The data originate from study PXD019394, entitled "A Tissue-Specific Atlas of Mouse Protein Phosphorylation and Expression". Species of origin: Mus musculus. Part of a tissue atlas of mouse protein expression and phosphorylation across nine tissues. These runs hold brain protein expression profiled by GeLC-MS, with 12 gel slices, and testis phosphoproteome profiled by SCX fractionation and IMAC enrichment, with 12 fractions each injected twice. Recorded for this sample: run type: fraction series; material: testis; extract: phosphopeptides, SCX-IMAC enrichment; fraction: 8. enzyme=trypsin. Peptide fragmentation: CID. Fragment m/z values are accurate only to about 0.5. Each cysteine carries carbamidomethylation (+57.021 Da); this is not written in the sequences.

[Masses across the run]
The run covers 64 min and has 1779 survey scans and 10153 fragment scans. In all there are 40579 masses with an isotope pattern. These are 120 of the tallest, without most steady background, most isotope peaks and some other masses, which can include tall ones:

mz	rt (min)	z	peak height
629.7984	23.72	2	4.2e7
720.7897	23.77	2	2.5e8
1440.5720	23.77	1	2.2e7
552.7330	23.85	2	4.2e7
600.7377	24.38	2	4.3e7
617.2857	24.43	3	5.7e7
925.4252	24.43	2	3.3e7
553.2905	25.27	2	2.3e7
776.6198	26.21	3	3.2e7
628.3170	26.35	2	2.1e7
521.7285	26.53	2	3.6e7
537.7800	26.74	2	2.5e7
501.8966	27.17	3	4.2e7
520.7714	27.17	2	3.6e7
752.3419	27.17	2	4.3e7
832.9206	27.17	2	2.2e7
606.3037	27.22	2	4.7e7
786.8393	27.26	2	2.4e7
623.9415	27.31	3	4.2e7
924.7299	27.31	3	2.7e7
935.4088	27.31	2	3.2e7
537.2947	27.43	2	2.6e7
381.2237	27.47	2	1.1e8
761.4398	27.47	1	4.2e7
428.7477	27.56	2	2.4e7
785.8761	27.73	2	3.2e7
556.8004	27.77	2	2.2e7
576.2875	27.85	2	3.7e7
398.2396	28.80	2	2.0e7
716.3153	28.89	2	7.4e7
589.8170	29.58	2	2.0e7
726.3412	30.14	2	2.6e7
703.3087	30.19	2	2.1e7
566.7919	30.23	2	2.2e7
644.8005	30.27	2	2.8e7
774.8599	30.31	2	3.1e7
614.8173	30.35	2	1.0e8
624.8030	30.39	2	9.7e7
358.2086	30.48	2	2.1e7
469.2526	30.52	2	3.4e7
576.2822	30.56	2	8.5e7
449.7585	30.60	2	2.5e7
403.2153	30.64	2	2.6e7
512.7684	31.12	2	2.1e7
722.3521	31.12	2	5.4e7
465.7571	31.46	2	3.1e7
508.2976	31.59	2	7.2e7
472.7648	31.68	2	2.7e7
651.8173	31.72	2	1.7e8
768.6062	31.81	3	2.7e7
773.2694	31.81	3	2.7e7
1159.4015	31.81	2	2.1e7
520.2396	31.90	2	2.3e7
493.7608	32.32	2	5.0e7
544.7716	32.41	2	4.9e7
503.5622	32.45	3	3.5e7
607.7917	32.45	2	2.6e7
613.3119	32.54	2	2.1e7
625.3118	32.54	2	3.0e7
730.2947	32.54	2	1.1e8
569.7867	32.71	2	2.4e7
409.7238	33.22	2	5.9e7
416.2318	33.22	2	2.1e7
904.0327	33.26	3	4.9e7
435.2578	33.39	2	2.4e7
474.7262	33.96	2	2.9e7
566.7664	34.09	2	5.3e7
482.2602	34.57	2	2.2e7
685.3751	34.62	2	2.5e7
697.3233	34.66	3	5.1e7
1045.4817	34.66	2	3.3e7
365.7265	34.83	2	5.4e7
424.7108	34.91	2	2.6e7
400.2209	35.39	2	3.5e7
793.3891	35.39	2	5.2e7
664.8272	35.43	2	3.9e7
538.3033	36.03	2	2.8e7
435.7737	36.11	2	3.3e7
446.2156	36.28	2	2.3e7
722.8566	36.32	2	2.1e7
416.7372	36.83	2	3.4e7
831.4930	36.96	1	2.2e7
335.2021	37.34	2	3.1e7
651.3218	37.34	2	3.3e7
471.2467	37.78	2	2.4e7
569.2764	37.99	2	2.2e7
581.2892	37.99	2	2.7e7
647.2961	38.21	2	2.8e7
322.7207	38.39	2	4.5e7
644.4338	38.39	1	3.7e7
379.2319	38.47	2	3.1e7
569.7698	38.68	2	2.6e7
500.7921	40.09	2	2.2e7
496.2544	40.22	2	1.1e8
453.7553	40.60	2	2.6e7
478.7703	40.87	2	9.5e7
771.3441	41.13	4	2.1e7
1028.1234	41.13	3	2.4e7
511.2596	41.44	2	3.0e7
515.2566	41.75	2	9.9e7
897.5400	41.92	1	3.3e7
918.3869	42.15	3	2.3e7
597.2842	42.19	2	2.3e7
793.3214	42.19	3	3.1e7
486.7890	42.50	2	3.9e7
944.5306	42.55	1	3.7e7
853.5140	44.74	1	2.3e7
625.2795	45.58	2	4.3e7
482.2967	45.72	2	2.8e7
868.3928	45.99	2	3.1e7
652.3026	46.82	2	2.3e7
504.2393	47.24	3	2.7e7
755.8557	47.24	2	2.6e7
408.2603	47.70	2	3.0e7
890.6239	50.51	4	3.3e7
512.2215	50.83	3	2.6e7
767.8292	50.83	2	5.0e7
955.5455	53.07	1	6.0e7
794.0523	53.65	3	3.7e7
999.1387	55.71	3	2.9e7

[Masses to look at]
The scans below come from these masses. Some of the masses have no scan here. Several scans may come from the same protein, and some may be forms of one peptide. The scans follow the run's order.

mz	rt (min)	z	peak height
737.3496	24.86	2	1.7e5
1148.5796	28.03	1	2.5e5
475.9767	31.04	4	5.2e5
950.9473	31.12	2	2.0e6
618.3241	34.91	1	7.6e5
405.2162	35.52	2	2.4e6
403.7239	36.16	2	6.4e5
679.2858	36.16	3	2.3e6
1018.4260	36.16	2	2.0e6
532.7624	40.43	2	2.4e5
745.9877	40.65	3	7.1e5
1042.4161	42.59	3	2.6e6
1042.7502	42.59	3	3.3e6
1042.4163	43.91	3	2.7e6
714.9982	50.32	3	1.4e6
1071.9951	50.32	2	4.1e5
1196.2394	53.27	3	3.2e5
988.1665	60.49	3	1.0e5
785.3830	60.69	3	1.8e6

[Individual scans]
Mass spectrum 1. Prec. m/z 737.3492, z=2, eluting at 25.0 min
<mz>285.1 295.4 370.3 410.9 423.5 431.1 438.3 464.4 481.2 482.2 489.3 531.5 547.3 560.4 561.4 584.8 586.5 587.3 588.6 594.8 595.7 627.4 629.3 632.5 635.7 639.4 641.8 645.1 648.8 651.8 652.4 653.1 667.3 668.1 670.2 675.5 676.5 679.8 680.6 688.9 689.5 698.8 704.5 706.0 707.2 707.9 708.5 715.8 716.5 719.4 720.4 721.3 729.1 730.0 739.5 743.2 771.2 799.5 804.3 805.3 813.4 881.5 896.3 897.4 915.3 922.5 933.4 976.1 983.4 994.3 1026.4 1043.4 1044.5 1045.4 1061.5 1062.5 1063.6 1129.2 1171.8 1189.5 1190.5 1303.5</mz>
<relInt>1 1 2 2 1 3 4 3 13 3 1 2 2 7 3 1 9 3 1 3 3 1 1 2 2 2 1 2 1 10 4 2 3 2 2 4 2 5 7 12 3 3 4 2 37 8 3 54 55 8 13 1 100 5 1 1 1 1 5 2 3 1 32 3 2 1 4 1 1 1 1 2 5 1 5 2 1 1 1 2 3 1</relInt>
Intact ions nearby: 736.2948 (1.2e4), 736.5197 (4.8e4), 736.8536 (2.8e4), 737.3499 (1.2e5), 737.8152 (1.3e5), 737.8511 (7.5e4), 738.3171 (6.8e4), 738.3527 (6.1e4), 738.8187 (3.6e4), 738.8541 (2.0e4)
Proposed sequence: [Carbamyl]-QIQQEEDEKQR
Posterior probability: 0.90
Fragment assignments:
* 431.1 = y3
* 560.4 = y4
* 675.5 = y5
* 804.3 = y6
* 933.4 = y7
* 1061.5 = y8
* 1189.5 = y9
* 651.8 = y10^2
* 670.2 = b5
* 1044.5 = y8-NH3
* 896.3 = b7-H2O
* 586.5 = b9^2 or y9-H2O^2
* 561.4 = y4 isotope
* 676.5 = y5 isotope
* 805.3 = y6 isotope
* 1045.4 = y8-NH3 isotope
* 1062.5 = y8 isotope

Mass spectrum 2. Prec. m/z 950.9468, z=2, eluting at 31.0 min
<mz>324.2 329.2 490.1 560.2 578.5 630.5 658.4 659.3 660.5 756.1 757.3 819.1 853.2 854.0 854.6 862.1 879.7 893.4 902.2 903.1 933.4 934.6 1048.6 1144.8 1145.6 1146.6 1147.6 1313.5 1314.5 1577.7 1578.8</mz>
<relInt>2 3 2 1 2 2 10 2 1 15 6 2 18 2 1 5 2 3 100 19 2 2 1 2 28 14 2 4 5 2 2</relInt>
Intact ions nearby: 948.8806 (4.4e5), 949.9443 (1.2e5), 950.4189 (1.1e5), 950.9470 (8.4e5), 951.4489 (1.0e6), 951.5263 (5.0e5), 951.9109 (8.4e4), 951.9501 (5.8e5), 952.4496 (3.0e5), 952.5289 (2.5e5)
Proposed sequence: RS[Phospho]PS[Phospho]PAPPPPPPPPPPR
Posterior probability: 0.90
Fragment assignments:
* 1145.6 = y11
* 1313.5 = y13
* 1577.7 = y15
* 324.2 = b2
* 756.1 = b6
* 853.2 = b7
* 490.1 = b4-H3PO4
* 658.4 = b6-H3PO4
* 902.2 = parent-H3PO4^2
* 659.3 = b6-H3PO4 isotope
* 1146.6 = y11 isotope
* 1578.8 = y15 isotope

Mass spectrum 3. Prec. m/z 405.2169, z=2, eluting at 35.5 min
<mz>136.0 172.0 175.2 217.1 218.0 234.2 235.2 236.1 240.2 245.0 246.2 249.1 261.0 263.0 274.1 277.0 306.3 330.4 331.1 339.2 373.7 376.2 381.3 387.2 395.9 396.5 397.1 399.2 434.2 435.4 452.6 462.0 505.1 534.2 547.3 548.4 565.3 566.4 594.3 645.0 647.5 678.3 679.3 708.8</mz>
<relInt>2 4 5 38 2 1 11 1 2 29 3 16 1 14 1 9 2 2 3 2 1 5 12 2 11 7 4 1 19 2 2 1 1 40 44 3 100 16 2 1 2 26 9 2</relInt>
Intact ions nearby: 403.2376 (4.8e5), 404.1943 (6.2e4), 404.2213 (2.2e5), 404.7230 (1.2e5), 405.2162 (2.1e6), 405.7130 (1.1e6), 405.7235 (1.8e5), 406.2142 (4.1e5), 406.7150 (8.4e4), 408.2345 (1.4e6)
Proposed sequence: unassigned

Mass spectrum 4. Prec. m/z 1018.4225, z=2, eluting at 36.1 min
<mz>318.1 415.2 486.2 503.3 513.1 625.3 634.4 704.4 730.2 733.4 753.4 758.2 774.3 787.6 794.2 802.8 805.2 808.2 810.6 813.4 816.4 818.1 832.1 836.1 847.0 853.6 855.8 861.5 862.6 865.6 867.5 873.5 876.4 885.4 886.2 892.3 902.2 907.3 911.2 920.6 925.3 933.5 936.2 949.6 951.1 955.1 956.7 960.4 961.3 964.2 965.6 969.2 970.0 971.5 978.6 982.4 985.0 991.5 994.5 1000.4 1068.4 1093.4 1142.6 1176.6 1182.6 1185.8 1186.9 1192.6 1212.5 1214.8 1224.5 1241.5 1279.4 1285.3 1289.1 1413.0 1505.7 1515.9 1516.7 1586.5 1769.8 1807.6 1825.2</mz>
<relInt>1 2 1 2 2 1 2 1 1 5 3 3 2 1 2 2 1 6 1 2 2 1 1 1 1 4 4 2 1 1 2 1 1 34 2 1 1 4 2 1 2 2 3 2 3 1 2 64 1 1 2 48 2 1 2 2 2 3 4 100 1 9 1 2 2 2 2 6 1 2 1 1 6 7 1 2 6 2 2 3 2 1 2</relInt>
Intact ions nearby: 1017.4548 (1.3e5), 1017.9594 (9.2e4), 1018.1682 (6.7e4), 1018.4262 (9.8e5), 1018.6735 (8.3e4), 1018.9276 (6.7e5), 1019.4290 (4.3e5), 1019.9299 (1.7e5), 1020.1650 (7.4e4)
Proposed sequence: EHPS[Phospho]PESVCAETEAGSIR
Posterior probability: 0.99
Fragment assignments:
* 503.3 = y5
* 733.4 = y7
* 1093.4 = y10
* 1192.6 = y11
* 1505.7 = y14
* 753.4 = y14^2
* 1769.8 = y16
* 885.4 = y16^2
* 513.1 = b4-H2O
* 925.3 = b8-H2O
* 1285.3 = b11-H2O
* 1586.5 = b14-H2O
* 969.2 = parent-H3PO4^2

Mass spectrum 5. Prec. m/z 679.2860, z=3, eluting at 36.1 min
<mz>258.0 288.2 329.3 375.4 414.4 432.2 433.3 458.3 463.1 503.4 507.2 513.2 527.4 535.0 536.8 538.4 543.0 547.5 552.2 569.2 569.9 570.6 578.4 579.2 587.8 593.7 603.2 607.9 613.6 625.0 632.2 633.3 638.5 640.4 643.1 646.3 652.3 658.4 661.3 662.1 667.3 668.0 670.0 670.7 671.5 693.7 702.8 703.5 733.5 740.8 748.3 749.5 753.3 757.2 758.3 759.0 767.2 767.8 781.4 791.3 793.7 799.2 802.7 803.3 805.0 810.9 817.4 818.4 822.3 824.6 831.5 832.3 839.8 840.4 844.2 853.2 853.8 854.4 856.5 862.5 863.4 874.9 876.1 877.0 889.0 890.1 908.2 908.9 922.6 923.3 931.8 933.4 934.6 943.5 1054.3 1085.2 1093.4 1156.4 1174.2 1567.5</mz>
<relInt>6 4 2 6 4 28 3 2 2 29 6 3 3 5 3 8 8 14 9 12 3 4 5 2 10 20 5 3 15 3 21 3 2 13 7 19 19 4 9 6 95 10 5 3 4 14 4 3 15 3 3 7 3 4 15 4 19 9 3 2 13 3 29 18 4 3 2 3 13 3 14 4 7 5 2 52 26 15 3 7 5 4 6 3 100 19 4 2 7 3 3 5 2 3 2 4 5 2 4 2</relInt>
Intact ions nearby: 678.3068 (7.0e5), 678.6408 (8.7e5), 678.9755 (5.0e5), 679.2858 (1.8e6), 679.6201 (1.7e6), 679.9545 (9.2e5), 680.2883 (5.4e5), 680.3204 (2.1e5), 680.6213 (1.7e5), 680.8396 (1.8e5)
Same neutral mass as scan 4, at another charge and at about the same time. The peaks in common include that scan's y5, y7 and y10.
Proposed sequence: EHPS[Phospho]PESVCAETEAGSIR
Posterior probability: 0.98
Fragment assignments:
* 288.2 = y2
* 375.4 = y3
* 432.2 = y4
* 503.4 = y5
* 632.2 = y6
* 733.5 = y7
* 862.5 = y8
* 933.4 = y9
* 1093.4 = y10
* 547.5 = y10^2
* 640.4 = y12^2
* 757.2 = b6
* 844.2 = b7
* 943.5 = b8
* 552.2 = b9^2
* 652.3 = b11^2
* 702.8 = b12^2
* 767.2 = b13^2
* 802.7 = b14^2
* 831.5 = b15^2
* 874.9 = b16^2
* 538.4 = y10-H2O^2
* 513.2 = b4-H2O
* 1156.4 = b10-H2O
* 603.2 = b11-H3PO4^2
* 693.7 = b12-H2O^2
* 758.3 = b13-H2O^2
* 793.7 = b14-H2O^2
* 822.3 = b15-H2O^2
* 587.8 = b10^2 or y11-H2O^2
* 633.3 = y6 isotope
* 863.4 = y8 isotope

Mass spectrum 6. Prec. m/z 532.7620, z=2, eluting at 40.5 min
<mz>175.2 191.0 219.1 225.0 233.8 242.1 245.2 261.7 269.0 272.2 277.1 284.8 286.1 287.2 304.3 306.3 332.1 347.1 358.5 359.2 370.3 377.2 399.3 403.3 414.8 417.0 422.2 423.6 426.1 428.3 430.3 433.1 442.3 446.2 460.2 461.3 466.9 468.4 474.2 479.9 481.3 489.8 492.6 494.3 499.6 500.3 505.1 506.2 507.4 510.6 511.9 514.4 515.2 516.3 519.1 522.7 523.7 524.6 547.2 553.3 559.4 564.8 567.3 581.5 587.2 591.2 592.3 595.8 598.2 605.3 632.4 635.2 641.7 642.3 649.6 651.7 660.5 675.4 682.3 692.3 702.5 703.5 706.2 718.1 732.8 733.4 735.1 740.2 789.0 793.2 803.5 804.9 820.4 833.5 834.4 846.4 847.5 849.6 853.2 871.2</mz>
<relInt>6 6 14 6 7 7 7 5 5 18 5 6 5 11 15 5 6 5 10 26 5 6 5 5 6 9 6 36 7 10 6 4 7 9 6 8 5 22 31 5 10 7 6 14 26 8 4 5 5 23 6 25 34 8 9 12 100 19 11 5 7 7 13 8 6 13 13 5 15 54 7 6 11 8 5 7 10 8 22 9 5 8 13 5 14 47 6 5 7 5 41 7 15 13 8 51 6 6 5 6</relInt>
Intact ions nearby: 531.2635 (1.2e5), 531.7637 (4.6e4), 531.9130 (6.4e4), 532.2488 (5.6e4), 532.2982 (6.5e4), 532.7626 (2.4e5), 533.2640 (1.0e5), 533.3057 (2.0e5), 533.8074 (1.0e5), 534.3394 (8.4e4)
Proposed sequence: AFLQMDSPR
Posterior probability: 0.99
Fragment assignments:
* 175.2 = y1
* 272.2 = y2
* 359.2 = y3
* 474.2 = y4
* 605.3 = y5
* 733.4 = y6
* 846.4 = y7
* 423.6 = y7^2
* 219.1 = b2
* 332.1 = b3
* 460.2 = b4
* 591.2 = b5
* 706.2 = b6
* 587.2 = y5-H2O
* 442.3 = b4-H2O
* 304.3 = a3
* 523.7 = parent-H2O^2
* 847.5 = y7 isotope

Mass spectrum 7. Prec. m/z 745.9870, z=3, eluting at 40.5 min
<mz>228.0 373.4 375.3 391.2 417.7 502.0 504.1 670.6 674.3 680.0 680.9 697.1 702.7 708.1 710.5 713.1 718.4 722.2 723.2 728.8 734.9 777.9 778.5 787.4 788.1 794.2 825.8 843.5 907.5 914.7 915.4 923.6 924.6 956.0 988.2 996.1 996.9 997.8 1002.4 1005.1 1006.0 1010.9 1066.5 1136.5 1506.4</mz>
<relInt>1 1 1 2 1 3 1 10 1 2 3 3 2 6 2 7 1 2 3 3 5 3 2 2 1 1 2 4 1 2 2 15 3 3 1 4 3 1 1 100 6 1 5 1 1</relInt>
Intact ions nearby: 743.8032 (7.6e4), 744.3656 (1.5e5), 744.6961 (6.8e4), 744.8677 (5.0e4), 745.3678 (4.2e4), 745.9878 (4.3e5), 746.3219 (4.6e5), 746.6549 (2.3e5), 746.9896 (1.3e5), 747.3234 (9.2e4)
Proposed sequence: NIYCLENCS[Phospho]PVSSKEPMK
Posterior probability: 0.95
Fragment assignments:
* 502.0 = y9^2
* 843.5 = y14^2
* 923.6 = y15^2
* 1005.1 = y16^2
* 670.6 = y16^3
* 708.1 = y17^3
* 777.9 = y13-H2O^2
* 956.0 = y16-H3PO4^2
* 1136.5 = b9-H3PO4
* 710.5 = b12-H3PO4^2

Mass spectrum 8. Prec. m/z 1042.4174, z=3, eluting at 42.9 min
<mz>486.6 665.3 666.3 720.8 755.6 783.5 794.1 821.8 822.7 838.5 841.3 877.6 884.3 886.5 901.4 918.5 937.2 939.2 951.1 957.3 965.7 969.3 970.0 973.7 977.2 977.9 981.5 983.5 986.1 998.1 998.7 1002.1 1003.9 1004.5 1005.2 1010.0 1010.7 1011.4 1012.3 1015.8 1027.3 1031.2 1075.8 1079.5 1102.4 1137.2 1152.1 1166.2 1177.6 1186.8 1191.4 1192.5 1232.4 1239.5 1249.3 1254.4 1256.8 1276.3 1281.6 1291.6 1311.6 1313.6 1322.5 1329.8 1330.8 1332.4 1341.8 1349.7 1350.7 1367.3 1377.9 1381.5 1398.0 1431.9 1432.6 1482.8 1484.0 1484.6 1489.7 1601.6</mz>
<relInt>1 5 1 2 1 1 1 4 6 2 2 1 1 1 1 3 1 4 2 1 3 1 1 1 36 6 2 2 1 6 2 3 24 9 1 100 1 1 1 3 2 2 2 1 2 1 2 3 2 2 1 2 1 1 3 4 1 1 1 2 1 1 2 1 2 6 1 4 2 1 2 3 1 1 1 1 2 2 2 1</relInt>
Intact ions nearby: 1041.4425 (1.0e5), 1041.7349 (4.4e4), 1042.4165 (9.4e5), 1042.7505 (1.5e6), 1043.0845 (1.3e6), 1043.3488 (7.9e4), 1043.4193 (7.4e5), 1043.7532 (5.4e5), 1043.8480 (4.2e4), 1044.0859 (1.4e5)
Proposed sequence: ASATS[Phospho]LSGS[Phospho]DSETEGKQPCSDDFKDAFK
Posterior probability: 0.20
Alternative assignments: ASATS[Phospho]LS[Phospho]GSDSETEGKQPCSDDFKDAFK (confidence 0.10); ASATSLS[Phospho]GS[Phospho]DSETEGKQPCSDDFKDAFK (confidence 0.10); ASATS[Phospho]LSGSDS[Phospho]ETEGKQPCSDDFKDAFK (confidence 0.10); something else (confidence 0.50)
Fragment assignments (best match):
* 665.3 = y11^2
* 821.8 = y14^2
* 1102.4 = y19^2
* 1027.3 = b19^2
* 1332.4 = b25-H3PO4^2
* 1010.0 = parent-H3PO4^3

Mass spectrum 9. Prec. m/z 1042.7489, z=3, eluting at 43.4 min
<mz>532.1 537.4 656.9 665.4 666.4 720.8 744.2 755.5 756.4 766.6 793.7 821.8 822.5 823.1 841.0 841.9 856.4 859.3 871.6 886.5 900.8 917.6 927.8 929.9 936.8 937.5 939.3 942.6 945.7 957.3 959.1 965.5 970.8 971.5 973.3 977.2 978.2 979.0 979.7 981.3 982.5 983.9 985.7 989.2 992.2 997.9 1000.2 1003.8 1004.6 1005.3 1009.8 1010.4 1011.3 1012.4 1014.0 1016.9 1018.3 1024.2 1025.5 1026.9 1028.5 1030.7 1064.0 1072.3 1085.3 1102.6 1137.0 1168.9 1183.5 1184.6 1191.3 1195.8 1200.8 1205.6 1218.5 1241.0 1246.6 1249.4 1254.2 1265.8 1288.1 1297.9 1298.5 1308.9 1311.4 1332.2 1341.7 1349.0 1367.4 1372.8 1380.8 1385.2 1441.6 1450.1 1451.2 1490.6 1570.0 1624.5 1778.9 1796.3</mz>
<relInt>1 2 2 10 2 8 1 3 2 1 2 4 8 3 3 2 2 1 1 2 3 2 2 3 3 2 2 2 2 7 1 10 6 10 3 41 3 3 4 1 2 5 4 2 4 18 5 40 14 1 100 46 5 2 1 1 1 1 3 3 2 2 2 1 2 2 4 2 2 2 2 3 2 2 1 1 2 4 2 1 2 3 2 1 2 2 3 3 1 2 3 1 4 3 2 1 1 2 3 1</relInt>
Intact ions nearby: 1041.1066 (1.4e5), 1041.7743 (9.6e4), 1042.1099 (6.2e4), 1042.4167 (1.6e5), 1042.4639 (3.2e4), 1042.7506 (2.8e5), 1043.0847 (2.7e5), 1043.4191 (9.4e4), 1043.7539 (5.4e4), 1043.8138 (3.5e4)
Proposed sequence: ASATS[Phospho]LSGSDS[Phospho]ETEGKQPCSDDFKDAFK selected as M+1
Posterior probability: 0.15
Alternative assignments: ASATSLS[Phospho]GSDS[Phospho]ETEGKQPCSDDFKDAFK selected as M+1 (confidence 0.15); ASATSLSGS[Phospho]DS[Phospho]ETEGKQPCSDDFKDAFK selected as M+1 (confidence 0.10); AS[Phospho]ATSLSGSDS[Phospho]ETEGKQPCSDDFKDAFK selected as M+1 (confidence 0.10); something else (confidence 0.50)
Fragment assignments (best match):
* 665.4 = y11^2
* 821.8 = y14^2
* 957.3 = b10
* 1349.0 = y24-H3PO4^2
* 1332.2 = b25-H3PO4^2
* 1009.8 = parent-H3PO4^3

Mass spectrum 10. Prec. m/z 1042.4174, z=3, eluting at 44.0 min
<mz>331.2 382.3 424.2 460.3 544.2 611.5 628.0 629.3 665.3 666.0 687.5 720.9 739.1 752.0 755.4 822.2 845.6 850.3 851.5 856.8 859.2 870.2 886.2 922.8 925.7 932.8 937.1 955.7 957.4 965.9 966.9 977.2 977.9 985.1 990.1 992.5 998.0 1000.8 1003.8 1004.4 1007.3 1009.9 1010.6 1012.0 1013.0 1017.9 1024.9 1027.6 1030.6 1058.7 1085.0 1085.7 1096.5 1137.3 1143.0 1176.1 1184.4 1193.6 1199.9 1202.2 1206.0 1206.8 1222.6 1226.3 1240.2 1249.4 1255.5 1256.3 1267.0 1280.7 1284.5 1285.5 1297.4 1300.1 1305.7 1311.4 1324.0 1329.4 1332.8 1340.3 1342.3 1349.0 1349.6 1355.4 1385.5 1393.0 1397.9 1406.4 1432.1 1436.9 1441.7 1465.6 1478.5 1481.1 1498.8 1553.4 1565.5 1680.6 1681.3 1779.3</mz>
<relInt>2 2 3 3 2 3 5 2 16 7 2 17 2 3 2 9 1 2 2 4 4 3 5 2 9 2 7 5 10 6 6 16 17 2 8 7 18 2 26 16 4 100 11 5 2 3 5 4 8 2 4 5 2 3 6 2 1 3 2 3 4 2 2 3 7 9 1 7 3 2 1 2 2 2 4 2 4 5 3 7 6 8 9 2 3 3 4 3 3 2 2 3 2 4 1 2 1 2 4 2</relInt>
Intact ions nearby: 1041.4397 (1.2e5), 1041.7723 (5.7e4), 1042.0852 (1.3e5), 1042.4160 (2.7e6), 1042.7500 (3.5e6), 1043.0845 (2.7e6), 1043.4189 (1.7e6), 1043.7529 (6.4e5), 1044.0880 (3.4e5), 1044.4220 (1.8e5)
Proposed sequence: ASATSLS[Phospho]GSDS[Phospho]ETEGKQPCSDDFKDAFK
Posterior probability: 0.30
Alternative assignments: ASATSLSGS[Phospho]DS[Phospho]ETEGKQPCSDDFKDAFK (confidence 0.20); ASATS[Phospho]LSGSDS[Phospho]ETEGKQPCSDDFKDAFK (confidence 0.20); ASATSLS[Phospho]GSDSET[Phospho]EGKQPCSDDFKDAFK (confidence 0.10); something else (confidence 0.20)
Fragment assignments (best match):
* 665.3 = y11^2
* 822.2 = y14^2
* 937.1 = y16^2
* 1085.0 = y18^2
* 957.4 = b10
* 1027.6 = b19^2
* 1249.4 = y22-H3PO4^2
* 1305.7 = y23-H3PO4^2
* 1349.0 = y24-H3PO4^2
* 1256.3 = b13-H3PO4
* 1385.5 = b14-H3PO4
* 1009.9 = parent-H3PO4^3

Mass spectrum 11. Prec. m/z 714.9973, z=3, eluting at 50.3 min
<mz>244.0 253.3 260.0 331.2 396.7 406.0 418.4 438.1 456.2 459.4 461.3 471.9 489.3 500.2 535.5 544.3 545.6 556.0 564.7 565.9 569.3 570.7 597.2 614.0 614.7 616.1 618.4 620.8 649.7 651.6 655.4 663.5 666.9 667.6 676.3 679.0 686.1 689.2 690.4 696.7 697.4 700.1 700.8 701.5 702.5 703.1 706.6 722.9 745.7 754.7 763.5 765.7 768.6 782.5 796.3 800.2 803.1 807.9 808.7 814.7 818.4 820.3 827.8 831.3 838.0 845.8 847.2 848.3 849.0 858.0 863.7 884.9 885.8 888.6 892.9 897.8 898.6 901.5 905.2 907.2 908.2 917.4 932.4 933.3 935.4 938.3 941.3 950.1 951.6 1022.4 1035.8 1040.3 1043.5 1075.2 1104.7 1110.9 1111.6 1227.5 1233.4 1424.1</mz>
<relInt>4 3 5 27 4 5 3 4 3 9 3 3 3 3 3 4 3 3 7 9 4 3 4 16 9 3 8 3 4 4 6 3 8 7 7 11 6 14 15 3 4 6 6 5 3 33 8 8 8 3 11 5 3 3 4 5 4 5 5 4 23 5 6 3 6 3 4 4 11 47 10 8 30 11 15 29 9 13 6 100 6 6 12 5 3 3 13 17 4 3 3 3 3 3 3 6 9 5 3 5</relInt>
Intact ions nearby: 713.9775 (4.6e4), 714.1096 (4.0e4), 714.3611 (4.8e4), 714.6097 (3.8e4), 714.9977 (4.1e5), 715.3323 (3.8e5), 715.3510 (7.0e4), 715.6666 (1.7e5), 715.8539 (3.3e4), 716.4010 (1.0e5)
Proposed sequence: SSKASLGS[Phospho]LEGEVEAEASSPK
Posterior probability: 0.35
Alternative assignments: S[Phospho]SKASLGSLEGEVEAEASSPK (confidence 0.25); SSKAS[Phospho]LGSLEGEVEAEASSPK (confidence 0.20); SS[Phospho]KASLGSLEGEVEAEASSPK (confidence 0.20)
Fragment assignments (best match):
* 331.2 = y3
* 489.3 = y5
* 618.4 = y6
* 689.2 = y7
* 818.4 = y8
* 917.4 = y9
* 459.4 = y9^2
* 885.8 = y17^2
* 461.3 = b5
* 1040.3 = b10
* 614.0 = b12^2
* 663.5 = b13^2
* 763.5 = b15^2
* 863.7 = b17^2
* 907.2 = b18^2
* 471.9 = b10-H3PO4^2
* 500.2 = b11-H3PO4^2
* 564.7 = b12-H3PO4^2
* 614.7 = b13-H3PO4^2
* 679.0 = b14-H3PO4^2
* 858.0 = b18-H3PO4^2
* 897.8 = b18-H2O^2
* 901.5 = b19-H3PO4^2
* 941.3 = b19-H2O^2
* 950.1 = b20-H3PO4^2

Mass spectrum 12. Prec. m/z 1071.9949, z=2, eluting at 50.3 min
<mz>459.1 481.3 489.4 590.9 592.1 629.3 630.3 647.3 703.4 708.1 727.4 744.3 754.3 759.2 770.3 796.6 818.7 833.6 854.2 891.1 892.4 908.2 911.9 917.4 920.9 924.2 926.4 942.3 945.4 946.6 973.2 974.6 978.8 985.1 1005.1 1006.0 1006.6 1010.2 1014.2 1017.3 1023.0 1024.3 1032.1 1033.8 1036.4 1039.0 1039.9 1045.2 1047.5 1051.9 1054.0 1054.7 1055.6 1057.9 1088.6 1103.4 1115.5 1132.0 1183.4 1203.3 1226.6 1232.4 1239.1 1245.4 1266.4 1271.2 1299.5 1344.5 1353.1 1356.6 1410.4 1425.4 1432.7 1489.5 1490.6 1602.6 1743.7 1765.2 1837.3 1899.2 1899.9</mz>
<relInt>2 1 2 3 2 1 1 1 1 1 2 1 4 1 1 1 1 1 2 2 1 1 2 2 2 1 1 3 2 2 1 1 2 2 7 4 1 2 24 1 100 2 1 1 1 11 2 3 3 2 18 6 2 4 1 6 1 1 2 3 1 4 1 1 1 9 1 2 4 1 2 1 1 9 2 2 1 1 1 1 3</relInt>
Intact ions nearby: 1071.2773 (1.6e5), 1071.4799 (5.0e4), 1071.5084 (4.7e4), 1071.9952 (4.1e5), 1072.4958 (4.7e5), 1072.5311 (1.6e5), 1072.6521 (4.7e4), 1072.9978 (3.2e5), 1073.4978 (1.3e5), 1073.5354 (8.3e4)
Proposed sequence: S[Phospho]SKASLGSLEGEVEAEASSPK
Posterior probability: 0.50
Alternative assignments: SSKAS[Phospho]LGSLEGEVEAEASSPK (confidence 0.35); SS[Phospho]KASLGSLEGEVEAEASSPK (confidence 0.10)
Fragment assignments (best match):
* 489.4 = y5
* 917.4 = y9
* 1103.4 = y11
* 1232.4 = y12
* 1489.5 = y15
* 1602.6 = y16
* 1899.9 = b19
* 942.3 = b10-H3PO4
* 1356.6 = b14-H3PO4
* 1023.0 = parent-H3PO4^2
* 1490.6 = y15 isotope

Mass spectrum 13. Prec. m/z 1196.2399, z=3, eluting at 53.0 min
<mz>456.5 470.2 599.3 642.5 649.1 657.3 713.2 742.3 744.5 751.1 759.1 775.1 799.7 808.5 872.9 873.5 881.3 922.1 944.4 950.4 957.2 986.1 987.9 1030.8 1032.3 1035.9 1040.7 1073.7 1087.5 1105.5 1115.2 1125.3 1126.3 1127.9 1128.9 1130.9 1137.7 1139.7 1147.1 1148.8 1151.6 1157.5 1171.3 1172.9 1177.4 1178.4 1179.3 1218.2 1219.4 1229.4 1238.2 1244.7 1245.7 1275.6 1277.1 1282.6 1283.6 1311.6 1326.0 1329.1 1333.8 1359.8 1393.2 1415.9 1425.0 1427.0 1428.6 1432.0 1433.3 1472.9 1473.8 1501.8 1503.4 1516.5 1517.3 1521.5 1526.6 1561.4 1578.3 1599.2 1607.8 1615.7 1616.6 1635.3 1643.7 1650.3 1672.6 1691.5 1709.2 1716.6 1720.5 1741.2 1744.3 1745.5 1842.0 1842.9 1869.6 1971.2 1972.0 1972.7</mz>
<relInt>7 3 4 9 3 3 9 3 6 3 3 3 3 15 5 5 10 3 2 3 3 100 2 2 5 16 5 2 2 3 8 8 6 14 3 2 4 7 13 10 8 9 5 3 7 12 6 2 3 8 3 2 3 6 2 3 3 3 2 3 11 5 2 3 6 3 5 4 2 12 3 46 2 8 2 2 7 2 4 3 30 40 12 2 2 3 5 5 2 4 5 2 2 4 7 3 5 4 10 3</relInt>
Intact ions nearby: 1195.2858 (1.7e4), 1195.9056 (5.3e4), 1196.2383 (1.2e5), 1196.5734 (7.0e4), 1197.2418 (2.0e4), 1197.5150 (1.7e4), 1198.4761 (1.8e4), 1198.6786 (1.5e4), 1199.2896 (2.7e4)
Proposed sequence: SGVGAPDPGAAHAEGELVPEPEQDFGGDSVAPLDLGK selected as M+1
Posterior probability: 0.90
Fragment assignments:
* 642.5 = y6
* 713.2 = y7
* 1275.6 = y13
* 986.1 = y19^2
* 1035.9 = y20^2
* 1501.8 = y30^2
* 1607.8 = y32^2
* 1516.5 = b17
* 1615.7 = b18
* 808.5 = b18^2
* 1842.0 = b20
* 1229.4 = b25^2
* 1472.9 = b31^2
* 881.3 = y9-H2O
* 1147.1 = b24-H2O^2
* 1616.6 = b18 isotope
* 1842.9 = b20 isotope

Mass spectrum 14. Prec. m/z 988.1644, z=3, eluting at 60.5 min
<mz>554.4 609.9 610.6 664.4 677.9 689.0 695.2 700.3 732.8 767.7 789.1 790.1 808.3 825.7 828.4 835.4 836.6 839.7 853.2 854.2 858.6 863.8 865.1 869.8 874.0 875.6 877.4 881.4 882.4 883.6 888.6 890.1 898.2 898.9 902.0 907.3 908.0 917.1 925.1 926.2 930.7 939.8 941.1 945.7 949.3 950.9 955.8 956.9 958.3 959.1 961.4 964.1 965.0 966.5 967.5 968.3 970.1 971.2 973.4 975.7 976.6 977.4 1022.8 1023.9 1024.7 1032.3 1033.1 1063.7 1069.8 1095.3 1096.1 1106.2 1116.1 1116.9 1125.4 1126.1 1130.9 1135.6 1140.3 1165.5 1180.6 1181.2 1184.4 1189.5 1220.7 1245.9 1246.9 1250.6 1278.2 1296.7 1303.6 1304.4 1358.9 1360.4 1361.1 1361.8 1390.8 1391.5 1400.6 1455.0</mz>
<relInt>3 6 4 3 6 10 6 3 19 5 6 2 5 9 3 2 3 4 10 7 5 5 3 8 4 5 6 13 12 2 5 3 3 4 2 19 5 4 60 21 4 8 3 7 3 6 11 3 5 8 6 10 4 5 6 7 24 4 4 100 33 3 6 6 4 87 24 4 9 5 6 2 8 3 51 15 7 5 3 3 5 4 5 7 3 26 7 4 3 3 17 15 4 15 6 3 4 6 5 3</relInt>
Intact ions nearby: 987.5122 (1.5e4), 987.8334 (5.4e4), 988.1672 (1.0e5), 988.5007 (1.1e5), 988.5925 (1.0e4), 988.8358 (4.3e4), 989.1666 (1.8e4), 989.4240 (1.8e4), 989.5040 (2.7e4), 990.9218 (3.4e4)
Proposed sequence: ELLDNQWLTGNTLSSARPTNVLEMMK selected as M+1
Posterior probability: 0.85
Alternative assignments: ELLDNQWLTGNTLSSARPTN[Deamidated]VLEMMK (confidence 0.10)
Fragment assignments (best match):
* 689.0 = y12^2
* 732.8 = y13^2
* 925.1 = y17^2
* 975.7 = y18^2
* 1032.3 = y19^2
* 1125.4 = y20^2
* 1303.6 = y23^2
* 869.8 = y23^3
* 1360.4 = y24^2
* 907.3 = y24^3
* 881.4 = b7-H2O

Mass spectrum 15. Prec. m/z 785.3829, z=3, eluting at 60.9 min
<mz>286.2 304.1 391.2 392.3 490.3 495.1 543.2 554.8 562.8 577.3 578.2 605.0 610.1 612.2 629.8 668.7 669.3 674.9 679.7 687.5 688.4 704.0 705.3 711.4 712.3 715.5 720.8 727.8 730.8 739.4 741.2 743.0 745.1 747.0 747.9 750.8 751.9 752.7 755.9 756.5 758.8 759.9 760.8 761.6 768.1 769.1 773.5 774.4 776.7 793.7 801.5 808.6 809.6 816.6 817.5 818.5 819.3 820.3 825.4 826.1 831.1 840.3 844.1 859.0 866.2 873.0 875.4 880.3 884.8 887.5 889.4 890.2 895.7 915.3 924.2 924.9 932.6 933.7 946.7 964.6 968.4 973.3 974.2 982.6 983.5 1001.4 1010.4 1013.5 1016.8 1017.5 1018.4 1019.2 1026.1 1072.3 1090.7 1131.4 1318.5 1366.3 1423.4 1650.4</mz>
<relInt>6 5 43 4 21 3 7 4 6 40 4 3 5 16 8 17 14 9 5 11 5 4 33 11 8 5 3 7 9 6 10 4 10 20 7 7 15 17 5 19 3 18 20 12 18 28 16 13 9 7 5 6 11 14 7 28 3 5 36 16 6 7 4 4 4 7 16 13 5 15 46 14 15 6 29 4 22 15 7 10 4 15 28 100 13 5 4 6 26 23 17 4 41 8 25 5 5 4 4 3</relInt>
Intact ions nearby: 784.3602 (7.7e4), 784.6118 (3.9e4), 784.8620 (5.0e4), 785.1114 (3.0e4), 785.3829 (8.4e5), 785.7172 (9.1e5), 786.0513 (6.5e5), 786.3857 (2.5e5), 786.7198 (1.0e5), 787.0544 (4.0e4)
Proposed sequence: SRESANQPS[Phospho]SVLSLLQSVSER
Posterior probability: 0.65
Alternative assignments: SRESANQPSS[Phospho]VLSLLQSVSER (confidence 0.30)
Fragment assignments (best match):
* 304.1 = y2
* 391.2 = y3
* 490.3 = y4
* 577.3 = y5
* 705.3 = y6
* 818.5 = y7
* 773.5 = b7
* 562.8 = b10^2
* 612.2 = b11^2
* 668.7 = b12^2
* 769.1 = b14^2
* 825.4 = b15^2
* 889.4 = b16^2
* 982.6 = b18^2
* 1026.1 = b19^2
* 1090.7 = b20^2
* 286.2 = y2-H2O
* 759.9 = b14-H2O^2
* 776.7 = b15-H3PO4^2
* 816.6 = b15-H2O^2
* 840.3 = b16-H3PO4^2
* 880.3 = b16-H2O^2
* 924.2 = b17-H2O^2
* 756.5 = y20^3 or b7-NH3
* 1017.5 = b19-NH3^2 or b19-H2O^2
* 392.3 = y3 isotope
* 578.2 = y5 isotope
* 819.3 = y7 isotope

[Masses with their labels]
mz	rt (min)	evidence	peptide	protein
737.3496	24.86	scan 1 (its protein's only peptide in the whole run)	[Carbamyl]-QIQQEEDEKQR	Ssna1 (rests on one peptide)
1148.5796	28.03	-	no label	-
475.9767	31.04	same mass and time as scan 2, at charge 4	RS[Phospho]PS[Phospho]PAPPPPPPPPPPR	Srrm1
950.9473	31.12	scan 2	RS[Phospho]PS[Phospho]PAPPPPPPPPPPR	Srrm1
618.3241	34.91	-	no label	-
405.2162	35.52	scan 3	no label	-
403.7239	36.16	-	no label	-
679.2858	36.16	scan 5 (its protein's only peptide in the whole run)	EHPS[Phospho]PESVCAETEAGSIR	Uncharacterized protein CXorf49 homolog (Q9D454) (rests on one peptide)
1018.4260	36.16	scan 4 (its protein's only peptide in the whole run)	EHPS[Phospho]PESVCAETEAGSIR	Uncharacterized protein CXorf49 homolog (Q9D454) (rests on one peptide)
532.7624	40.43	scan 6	AFLQMDSPR	Sgk3
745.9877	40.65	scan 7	NIYCLENCS[Phospho]PVSSKEPMK	Setx
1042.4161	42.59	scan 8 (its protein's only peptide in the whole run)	ASATS[Phospho]LSGS[Phospho]DSETEGKQPCSDDFKDAFK (only a guess)	Cmtr1, if the peptide is right (rests on one peptide)
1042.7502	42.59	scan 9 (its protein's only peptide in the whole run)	ASATS[Phospho]LSGSDS[Phospho]ETEGKQPCSDDFKDAFK selected as M+1 (only a guess)	Cmtr1, if the peptide is right (rests on one peptide)
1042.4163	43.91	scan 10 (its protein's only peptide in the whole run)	ASATSLS[Phospho]GSDS[Phospho]ETEGKQPCSDDFKDAFK (only a guess)	Cmtr1, if the peptide is right (rests on one peptide)
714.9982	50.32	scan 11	SSKASLGS[Phospho]LEGEVEAEASSPK (site uncertain)	Ahnak
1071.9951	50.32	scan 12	S[Phospho]SKASLGSLEGEVEAEASSPK (site uncertain)	Ahnak
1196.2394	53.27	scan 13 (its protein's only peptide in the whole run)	SGVGAPDPGAAHAEGELVPEPEQDFGGDSVAPLDLGK selected as M+1	Dnaaf2 (rests on one peptide)
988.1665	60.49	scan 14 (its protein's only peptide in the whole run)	ELLDNQWLTGNTLSSARPTNVLEMMK selected as M+1	Stk33 (rests on one peptide)
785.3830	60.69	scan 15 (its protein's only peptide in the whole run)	SRESANQPS[Phospho]SVLSLLQSVSER (site uncertain)	Crybg3 (rests on one peptide)